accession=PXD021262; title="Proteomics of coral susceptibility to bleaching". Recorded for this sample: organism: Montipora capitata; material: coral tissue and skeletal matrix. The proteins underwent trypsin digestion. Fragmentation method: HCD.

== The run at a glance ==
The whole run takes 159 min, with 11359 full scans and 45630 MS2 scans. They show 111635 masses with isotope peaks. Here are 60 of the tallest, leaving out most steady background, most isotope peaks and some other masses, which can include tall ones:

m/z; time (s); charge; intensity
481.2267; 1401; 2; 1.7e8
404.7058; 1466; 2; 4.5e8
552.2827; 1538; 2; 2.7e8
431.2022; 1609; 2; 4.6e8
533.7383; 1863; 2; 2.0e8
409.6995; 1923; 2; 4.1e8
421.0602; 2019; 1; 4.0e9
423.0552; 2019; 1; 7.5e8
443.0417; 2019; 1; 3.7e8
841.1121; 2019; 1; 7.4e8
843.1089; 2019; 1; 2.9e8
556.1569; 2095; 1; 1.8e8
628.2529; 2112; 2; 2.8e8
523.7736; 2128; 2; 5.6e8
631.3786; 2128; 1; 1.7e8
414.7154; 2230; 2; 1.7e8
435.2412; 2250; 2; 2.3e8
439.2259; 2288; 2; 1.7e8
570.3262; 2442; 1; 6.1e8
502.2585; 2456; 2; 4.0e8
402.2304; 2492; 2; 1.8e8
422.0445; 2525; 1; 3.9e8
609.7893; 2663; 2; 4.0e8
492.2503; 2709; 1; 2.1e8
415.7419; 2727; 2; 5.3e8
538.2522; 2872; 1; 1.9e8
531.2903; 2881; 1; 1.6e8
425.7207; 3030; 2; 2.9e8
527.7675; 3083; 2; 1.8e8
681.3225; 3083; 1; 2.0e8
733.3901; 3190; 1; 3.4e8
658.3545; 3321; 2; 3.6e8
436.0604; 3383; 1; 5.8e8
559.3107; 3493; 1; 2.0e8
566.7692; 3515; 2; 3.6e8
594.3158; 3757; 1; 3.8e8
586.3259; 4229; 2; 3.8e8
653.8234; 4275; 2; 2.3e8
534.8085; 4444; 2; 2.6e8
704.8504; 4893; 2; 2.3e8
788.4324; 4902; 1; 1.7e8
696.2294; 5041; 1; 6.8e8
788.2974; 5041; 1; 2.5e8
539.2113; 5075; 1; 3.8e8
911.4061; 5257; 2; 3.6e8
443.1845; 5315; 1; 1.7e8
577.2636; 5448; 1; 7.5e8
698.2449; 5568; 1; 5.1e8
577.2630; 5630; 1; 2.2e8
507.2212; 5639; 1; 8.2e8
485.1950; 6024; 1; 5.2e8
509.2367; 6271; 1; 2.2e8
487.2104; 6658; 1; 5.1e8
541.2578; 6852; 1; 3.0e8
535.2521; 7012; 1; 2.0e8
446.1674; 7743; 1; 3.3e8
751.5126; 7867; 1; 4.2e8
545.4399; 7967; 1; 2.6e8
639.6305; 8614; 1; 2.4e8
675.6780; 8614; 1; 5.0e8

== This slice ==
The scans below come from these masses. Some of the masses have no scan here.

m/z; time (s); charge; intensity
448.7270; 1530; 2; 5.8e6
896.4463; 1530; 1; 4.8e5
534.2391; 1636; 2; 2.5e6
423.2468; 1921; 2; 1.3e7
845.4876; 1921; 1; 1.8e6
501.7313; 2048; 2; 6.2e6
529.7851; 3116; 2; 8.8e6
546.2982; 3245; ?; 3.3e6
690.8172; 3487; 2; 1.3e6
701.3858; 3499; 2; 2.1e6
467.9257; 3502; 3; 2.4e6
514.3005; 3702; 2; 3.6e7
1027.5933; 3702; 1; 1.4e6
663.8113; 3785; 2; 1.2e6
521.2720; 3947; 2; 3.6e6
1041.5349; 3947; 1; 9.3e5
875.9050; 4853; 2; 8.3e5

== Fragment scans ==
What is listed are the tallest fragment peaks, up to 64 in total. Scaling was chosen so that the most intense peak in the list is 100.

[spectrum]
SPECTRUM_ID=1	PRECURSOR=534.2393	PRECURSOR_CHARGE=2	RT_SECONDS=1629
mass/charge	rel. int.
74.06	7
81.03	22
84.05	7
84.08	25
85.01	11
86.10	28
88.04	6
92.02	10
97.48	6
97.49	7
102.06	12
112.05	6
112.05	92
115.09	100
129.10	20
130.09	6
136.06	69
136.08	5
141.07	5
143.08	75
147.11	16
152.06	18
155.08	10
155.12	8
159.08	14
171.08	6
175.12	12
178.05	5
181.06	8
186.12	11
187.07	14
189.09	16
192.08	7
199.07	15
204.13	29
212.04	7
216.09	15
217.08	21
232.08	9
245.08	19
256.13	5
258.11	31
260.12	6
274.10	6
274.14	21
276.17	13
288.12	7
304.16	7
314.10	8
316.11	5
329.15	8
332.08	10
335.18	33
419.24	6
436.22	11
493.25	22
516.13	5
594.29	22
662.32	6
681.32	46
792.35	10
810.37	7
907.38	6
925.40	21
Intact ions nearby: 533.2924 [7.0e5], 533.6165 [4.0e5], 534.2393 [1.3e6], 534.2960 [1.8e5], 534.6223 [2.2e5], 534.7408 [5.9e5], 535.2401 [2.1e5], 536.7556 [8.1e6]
Explained peaks:
147.11 → y1 +K
204.13 → y2 +G
335.18 → y3 +M
436.22 → y4 +T
493.25 → y5 +G
594.29 → y6 +T
681.32 → y7 +S
810.37 → y8 +E
925.40 → y9 +D
143.08 → b2 +AA
258.11 → b3 +D
129.10 → y1-H2O
130.09 → y1-NH3
186.12 → y2-H2O
792.35 → y8-H2O
907.38 → y9-H2O
115.09 → a2
260.12 → int(TGT)
316.11 → int(ADE)
74.06 → immonium T
84.05 → immonium E-H2O
84.08 → immonium K-NH3
88.04 → immonium D
102.06 → immonium E
Peptide candidates:
1. AADESTGTMGK 99%

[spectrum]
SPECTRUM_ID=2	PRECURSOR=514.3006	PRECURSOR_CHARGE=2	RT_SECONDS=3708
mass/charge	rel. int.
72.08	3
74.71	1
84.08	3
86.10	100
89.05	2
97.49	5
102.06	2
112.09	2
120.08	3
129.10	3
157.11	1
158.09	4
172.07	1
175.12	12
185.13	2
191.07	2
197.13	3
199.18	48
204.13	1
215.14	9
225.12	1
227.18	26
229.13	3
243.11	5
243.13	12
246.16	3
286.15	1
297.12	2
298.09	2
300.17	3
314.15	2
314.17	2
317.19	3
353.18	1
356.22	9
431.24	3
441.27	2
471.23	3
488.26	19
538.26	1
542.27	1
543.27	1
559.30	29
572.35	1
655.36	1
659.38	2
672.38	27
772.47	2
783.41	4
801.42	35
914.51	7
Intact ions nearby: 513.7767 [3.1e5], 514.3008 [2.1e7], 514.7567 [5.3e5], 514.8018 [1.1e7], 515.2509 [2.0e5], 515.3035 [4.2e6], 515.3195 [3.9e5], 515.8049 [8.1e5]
Explained peaks:
175.12 → y1 +R
246.16 → y2 +A
317.19 → y3 +A
431.24 → y4 +N
488.26 → y5 +G
559.30 → y6 +A
672.38 → y7 +L
801.42 → y8 +E
914.51 → y9 +L
227.18 → b2 +IL
356.22 → b3 +E
157.11 → y1-H2O
158.09 → y1-NH3
229.13 → y2-NH3
300.17 → y3-NH3
471.23 → y5-NH3
542.27 → y6-NH3
655.36 → y7-NH3
783.41 → y8-H2O
199.18 → a2
172.07 → int(GN)
185.13 → int(LA)
215.14 → int(LE-CO)
225.12 → int(LE-H2O)
243.11 → int(AGN)
243.13 → int(LE)
314.15 → int(AGNA)
314.17 → int(ELA)
86.10 → immonium L/I
102.06 → immonium E
112.09 → immonium R-NH3
Peptide candidates:
1. ILELAGNAAR 99%

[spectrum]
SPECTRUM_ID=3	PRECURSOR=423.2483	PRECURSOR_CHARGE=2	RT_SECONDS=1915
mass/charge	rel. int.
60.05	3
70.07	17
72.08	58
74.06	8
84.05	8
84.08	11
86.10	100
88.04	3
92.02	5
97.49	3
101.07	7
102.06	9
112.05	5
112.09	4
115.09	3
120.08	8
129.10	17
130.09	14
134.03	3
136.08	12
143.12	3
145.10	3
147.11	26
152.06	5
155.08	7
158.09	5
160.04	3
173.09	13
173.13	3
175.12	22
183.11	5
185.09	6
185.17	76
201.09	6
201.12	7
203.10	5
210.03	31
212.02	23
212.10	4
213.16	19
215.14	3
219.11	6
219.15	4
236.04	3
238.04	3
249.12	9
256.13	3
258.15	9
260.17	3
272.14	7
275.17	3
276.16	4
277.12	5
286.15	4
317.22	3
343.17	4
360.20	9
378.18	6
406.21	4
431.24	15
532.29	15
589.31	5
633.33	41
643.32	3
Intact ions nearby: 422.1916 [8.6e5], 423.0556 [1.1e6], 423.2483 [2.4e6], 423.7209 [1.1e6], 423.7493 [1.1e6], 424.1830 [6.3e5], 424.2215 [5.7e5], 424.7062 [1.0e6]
Explained peaks:
175.12 → y1 +R
360.20 → y3 +AN
431.24 → y4 +A
532.29 → y5 +T
633.33 → y6 +T
213.16 → b2 +LV
158.09 → y1-NH3
272.14 → y2-NH3
343.17 → y3-NH3
185.17 → a2
145.10 → int(TA-CO)
155.08 → int(TA-H2O)
173.09 → int(TA)
173.13 → int(VT-CO)
183.11 → int(VT-H2O)
185.09 → int(TT-H2O)
201.12 → int(VT)
203.10 → int(TT)
72.08 → immonium V
74.06 → immonium T
86.10 → immonium L/I
112.09 → immonium R-NH3
Peptide candidates:
1. LVTTAANR 98%

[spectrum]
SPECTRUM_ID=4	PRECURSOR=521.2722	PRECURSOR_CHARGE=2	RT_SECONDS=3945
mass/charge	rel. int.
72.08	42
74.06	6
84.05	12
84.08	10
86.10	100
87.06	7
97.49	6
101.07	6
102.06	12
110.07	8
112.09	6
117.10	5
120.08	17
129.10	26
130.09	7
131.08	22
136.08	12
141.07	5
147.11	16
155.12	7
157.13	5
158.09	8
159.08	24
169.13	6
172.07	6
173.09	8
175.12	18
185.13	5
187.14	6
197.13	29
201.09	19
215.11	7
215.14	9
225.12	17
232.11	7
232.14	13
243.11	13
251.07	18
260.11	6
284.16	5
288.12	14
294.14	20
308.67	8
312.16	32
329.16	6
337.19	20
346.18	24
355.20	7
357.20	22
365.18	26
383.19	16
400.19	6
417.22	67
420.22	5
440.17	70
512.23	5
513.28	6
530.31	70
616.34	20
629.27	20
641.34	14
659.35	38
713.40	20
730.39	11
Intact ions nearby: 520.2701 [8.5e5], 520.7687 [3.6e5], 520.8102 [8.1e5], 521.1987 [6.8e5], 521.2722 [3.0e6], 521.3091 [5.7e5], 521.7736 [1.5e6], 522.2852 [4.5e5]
Explained peaks:
175.12 → y1 +R
232.14 → y2 +G
346.18 → y3 +N
417.22 → y4 +A
530.31 → y5 +L
659.35 → y6 +E
730.39 → y7 +A
225.12 → b2 +(pyro)-QL
312.16 → b3 +S
383.19 → b4 +A
512.23 → b5 +E
158.09 → y1-NH3
215.11 → y2-NH3
329.16 → y3-NH3
400.19 → y4-NH3
513.28 → y5-NH3
641.34 → y6-H2O
294.14 → b3-H2O
365.18 → b4-H2O
84.05 → a1
197.13 → a2
284.16 → a3
355.20 → a4
131.08 → int(SA-CO)
141.07 → int(SA-H2O)
157.13 → int(LA-CO)
159.08 → int(SA)
172.07 → int(NG)
173.09 → int(AE-CO)
185.13 → int(LA)
201.09 → int(AE)
243.11 → int(ANG)
288.12 → int(SAE)
86.10 → immonium L/I
87.06 → immonium N
101.07 → immonium Q
102.06 → immonium E
112.09 → immonium R-NH3
Peptide candidates:
1. (pyro)-QLSAELANGR 99%

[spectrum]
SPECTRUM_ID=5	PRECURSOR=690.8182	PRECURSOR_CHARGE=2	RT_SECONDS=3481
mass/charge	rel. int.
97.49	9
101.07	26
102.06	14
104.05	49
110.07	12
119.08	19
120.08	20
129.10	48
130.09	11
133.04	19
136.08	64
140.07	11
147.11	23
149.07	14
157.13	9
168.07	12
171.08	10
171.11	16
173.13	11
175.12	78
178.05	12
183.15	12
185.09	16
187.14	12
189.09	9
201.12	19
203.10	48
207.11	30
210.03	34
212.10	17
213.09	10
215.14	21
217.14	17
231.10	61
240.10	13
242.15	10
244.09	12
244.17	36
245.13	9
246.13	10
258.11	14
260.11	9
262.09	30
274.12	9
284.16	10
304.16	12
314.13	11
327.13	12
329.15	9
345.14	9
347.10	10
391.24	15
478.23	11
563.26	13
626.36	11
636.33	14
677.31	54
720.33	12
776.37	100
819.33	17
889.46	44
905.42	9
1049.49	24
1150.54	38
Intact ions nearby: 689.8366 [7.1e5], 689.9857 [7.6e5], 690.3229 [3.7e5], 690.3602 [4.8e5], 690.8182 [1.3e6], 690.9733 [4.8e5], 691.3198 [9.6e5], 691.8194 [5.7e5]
Explained peaks:
175.12 → y1 +R
304.16 → y2 +E
563.26 → y4 +C(cam)V
677.31 → y5 +N
776.37 → y6 +V
889.46 → y7 +L
1049.49 → y8 +C(cam)
1150.54 → y9 +T
231.10 → b2 +TE
213.09 → b2-H2O
314.13 → b3-H2O
203.10 → a2
102.06 → immonium E
133.04 → immonium C(cam)
Peptide candidates:
1. TETC(cam)LVNC(cam)VER 99%

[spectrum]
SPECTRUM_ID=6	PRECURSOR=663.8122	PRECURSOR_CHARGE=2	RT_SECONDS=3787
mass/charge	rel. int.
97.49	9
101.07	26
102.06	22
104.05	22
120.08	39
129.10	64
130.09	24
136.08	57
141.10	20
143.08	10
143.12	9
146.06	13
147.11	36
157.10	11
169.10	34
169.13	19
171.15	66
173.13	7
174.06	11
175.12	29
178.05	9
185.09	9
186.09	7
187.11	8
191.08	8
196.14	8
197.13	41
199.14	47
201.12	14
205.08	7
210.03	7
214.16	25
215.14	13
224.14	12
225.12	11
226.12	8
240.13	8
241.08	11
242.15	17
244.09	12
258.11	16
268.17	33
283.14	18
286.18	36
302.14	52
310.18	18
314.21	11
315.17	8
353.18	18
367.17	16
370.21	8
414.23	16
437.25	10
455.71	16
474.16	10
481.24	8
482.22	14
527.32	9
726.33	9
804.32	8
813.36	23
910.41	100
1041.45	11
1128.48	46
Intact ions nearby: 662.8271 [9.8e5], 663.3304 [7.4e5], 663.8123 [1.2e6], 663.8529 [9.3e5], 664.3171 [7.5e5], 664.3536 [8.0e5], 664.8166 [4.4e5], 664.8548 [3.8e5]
Explained peaks:
175.12 → y1 +R
437.25 → y3 +VY
726.33 → y5 +C(cam)E
813.36 → y6 +S
910.41 → y7 +P
455.71 → y7²⁺
1041.45 → y8 +M
1128.48 → y9 +S
199.14 → b2 +VV
286.18 → b3 +S
268.17 → b3-H2O
171.15 → a2
474.16 → int(PSC(cam)E)
102.06 → immonium E
104.05 → immonium M
136.08 → immonium Y
Peptide candidates:
1. VVSMPSC(cam)EVYR 99%

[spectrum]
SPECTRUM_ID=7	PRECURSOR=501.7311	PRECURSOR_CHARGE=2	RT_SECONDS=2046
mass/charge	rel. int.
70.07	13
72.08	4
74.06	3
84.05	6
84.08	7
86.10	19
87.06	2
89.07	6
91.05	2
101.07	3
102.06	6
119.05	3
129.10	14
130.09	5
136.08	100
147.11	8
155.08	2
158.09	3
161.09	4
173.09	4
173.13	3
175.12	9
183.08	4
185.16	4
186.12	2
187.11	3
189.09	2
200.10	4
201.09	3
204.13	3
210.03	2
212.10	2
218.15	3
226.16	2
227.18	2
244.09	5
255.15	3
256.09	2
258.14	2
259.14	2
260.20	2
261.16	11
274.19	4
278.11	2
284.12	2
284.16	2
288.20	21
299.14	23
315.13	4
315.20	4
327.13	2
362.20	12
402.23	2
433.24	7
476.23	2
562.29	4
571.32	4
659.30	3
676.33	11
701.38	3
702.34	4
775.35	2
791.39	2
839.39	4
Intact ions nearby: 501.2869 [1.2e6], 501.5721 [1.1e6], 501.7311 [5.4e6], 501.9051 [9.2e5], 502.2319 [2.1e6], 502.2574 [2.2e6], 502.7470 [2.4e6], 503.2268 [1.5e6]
Explained peaks:
147.11 → y1 +K
204.13 → y2 +G
261.16 → y3 +G
362.20 → y4 +T
433.24 → y5 +A
562.29 → y6 +E
676.33 → y7 +N
839.39 → y8 +Y
327.13 → b2 +YY
129.10 → y1-H2O
130.09 → y1-NH3
186.12 → y2-H2O
187.11 → y2-NH3
173.09 → y4-NH3²⁺
659.30 → y7-NH3
299.14 → a2
183.08 → int(EA-H2O)
201.09 → int(EA)
244.09 → int(NE)
278.11 → int(YN)
315.13 → int(NEA)
74.06 → immonium T
84.05 → immonium E-H2O
84.08 → immonium K-NH3
87.06 → immonium N
102.06 → immonium E
136.08 → immonium Y
Peptide candidates:
1. YYNEATGGK 99%

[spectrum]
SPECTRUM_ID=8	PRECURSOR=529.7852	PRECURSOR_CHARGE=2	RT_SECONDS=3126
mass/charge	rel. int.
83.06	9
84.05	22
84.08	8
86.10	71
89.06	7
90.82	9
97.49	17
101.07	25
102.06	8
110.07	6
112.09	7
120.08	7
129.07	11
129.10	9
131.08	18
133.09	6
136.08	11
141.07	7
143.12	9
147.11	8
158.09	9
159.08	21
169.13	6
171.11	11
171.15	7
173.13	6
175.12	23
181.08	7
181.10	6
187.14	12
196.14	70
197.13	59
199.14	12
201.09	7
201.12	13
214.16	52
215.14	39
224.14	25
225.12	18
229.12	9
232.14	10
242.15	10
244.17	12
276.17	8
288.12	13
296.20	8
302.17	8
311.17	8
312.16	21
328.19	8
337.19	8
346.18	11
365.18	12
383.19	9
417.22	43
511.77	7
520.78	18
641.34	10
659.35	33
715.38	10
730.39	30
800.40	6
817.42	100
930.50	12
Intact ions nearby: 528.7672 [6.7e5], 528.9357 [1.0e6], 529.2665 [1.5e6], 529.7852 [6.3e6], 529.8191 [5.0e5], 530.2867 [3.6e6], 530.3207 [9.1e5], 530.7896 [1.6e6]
Compared with scan 4, the neutral mass is about 17.03 Da heavier. Recurring here: scan 4's y1, y2, y3, y4, y6 and y7. Moved by the same mass: that scan's b2 to 242.15.
Explained peaks:
175.12 → y1 +R
232.14 → y2 +G
346.18 → y3 +N
417.22 → y4 +A
659.35 → y6 +EL
730.39 → y7 +A
817.42 → y8 +S
930.50 → y9 +L
242.15 → b2 +QL
158.09 → y1-NH3
641.34 → y6-H2O
224.14 → b2-H2O
225.12 → b2-NH3
311.17 → b3-H2O
312.16 → b3-NH3
383.19 → b4-NH3
101.07 → a1
214.16 → a2
520.78 → precursor-H2O²⁺
131.08 → int(SA-CO)
141.07 → int(SA-H2O)
159.08 → int(SA)
173.13 → int(LS-CO)
201.09 → int(AE)
201.12 → int(LS)
288.12 → int(SAE)
84.05 → immonium E-H2O
86.10 → immonium L/I
102.06 → immonium E
112.09 → immonium R-NH3
Peptide candidates:
1. QLSAELANGR 99%

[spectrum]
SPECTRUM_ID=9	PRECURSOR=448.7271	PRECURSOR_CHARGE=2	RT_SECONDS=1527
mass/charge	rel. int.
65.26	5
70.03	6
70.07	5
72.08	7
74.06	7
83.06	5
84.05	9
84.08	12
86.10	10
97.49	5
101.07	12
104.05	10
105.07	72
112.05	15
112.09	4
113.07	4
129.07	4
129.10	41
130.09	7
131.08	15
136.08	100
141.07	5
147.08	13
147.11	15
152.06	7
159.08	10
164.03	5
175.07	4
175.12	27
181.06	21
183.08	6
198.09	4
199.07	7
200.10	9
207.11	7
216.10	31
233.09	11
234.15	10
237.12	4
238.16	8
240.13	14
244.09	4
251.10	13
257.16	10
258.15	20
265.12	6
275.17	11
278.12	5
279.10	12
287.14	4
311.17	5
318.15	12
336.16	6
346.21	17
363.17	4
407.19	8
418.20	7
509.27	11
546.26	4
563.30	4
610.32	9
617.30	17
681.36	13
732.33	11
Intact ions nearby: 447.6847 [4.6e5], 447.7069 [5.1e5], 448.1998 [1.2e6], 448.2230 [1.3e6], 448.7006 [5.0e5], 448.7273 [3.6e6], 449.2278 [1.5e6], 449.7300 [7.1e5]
Explained peaks:
147.11 → y1 +K
275.17 → y2 +Q
346.21 → y3 +A
509.27 → y4 +Y
610.32 → y5 +T
681.36 → y6 +A
216.10 → b2 +SQ
287.14 → b3 +A
129.10 → y1-H2O
130.09 → y1-NH3
257.16 → y2-H2O
258.15 → y2-NH3
198.09 → b2-H2O
199.07 → b2-NH3
732.33 → b7-H2O
318.15 → int(ATY-H2O)
336.16 → int(ATY)
363.17 → int(YAQ)
407.19 → int(ATYA)
74.06 → immonium T
84.05 → immonium Q-NH3
84.08 → immonium K-NH3
101.07 → immonium Q
136.08 → immonium Y
Peptide candidates:
1. SQATYAQK 98%

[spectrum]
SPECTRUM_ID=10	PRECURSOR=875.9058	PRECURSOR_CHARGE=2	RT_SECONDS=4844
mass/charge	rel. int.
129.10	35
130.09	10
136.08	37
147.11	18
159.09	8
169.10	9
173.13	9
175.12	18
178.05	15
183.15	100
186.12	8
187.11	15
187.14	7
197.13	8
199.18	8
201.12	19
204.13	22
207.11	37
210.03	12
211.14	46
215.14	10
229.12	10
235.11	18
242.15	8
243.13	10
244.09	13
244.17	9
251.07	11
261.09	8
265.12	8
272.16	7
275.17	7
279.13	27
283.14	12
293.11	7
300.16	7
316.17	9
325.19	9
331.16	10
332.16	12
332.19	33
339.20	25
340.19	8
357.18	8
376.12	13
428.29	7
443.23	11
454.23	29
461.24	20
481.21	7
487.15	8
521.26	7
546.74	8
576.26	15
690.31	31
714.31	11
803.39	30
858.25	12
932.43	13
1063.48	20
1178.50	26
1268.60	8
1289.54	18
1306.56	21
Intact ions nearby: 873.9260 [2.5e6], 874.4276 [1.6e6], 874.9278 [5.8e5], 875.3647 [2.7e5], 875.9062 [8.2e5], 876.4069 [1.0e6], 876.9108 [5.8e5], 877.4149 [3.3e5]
Explained peaks:
147.11 → y1 +K
204.13 → y2 +G
275.17 → y3 +A
332.19 → y4 +G
461.24 → y5 +E
576.26 → y6 +D
690.31 → y7 +N
803.39 → y8 +I
932.43 → y9 +E
1063.48 → y10 +M
1178.50 → y11 +D
1306.56 → y12 +Q
235.11 → b2 +SF
332.16 → b3 +P
129.10 → y1-H2O
130.09 → y1-NH3
186.12 → y2-H2O
187.11 → y2-NH3
443.23 → y5-H2O
1289.54 → y12-NH3
207.11 → a2
339.20 → int(PIQ)
357.18 → int(IQD)
376.12 → int(DME)
454.23 → int(PIQD)
714.31 → int(PIQDME)
Peptide candidates:
1. SFPIQDMEINDEGAGK 99%

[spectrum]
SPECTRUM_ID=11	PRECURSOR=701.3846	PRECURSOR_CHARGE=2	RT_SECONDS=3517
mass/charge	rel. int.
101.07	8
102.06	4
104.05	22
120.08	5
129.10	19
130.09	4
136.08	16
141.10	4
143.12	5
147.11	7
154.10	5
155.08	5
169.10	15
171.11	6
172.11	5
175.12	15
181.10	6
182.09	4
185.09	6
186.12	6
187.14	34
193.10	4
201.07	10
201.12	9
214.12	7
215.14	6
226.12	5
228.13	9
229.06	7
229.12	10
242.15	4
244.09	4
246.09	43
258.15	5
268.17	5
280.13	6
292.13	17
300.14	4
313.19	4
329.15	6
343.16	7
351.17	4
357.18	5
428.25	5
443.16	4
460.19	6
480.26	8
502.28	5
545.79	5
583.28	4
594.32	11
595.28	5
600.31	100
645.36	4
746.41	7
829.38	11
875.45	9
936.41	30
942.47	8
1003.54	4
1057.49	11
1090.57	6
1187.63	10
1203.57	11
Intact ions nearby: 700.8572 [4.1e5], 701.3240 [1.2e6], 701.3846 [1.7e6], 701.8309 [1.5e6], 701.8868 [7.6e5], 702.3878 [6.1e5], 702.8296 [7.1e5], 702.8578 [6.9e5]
Explained peaks:
147.11 → y1 +K
645.36 → y5
746.41 → y6 +T
875.45 → y7 +E
1003.54 → y8 +K
502.28 → y8²⁺
1090.57 → y9 +S
545.79 → y9²⁺
1187.63 → y10 +P
594.32 → y10²⁺
215.14 → b2 +TL
129.10 → y1-H2O
130.09 → y1-NH3
258.15 → y2-H2O
187.14 → a2
101.07 → immonium Q
102.06 → immonium E
Peptide candidates:
1. TLPSKETIQQEK 99%

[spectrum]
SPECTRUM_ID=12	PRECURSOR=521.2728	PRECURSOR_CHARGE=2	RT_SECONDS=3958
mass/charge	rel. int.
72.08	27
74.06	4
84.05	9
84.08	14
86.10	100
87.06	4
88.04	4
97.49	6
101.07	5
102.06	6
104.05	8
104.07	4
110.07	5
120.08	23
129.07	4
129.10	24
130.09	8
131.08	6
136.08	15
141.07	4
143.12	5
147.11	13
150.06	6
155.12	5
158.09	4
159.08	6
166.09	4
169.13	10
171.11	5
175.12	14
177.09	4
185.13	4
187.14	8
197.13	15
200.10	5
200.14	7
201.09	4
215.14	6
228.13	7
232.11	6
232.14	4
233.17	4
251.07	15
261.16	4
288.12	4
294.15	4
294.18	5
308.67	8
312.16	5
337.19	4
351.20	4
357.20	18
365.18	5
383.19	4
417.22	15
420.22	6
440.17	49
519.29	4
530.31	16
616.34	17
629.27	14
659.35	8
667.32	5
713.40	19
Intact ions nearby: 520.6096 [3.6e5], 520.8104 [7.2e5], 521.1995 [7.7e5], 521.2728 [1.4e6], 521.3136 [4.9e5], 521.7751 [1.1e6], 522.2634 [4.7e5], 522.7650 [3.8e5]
The same precursor as scan 4 and at about the same time. Recurring here: that scan's b3, b4, y1, y2, y4, y5 and y6.
Explained peaks:
175.12 → y1 +R
232.14 → y2 +G
417.22 → y4 +AN
530.31 → y5 +L
659.35 → y6 +E
312.16 → b3 +(pyro)-QLS
383.19 → b4 +A
158.09 → y1-NH3
294.15 → b3-H2O
365.18 → b4-H2O
84.05 → a1
197.13 → a2
288.12 → int(SAE)
86.10 → immonium L/I
87.06 → immonium N
101.07 → immonium Q
102.06 → immonium E
Peptide candidates:
1. (pyro)-QLSAELANGR 99%

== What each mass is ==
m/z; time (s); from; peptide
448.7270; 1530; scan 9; SQATYAQK
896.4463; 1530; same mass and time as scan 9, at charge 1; SQATYAQK
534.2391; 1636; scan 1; AADESTGTMGK
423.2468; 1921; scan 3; LVTTAANR
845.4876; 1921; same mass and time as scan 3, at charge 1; LVTTAANR
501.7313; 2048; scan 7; YYNEATGGK
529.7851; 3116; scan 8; QLSAELANGR
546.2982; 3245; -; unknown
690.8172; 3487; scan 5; TETC(cam)LVNC(cam)VER
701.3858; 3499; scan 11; TLPSKETIQQEK
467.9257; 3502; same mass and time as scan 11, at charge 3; TLPSKETIQQEK
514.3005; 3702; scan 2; ILELAGNAAR
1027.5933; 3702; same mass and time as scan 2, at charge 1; ILELAGNAAR
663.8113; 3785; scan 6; VVSMPSC(cam)EVYR
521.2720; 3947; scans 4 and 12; (pyro)-QLSAELANGR
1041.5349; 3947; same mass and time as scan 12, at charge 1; (pyro)-QLSAELANGR
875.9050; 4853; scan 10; SFPIQDMEINDEGAGK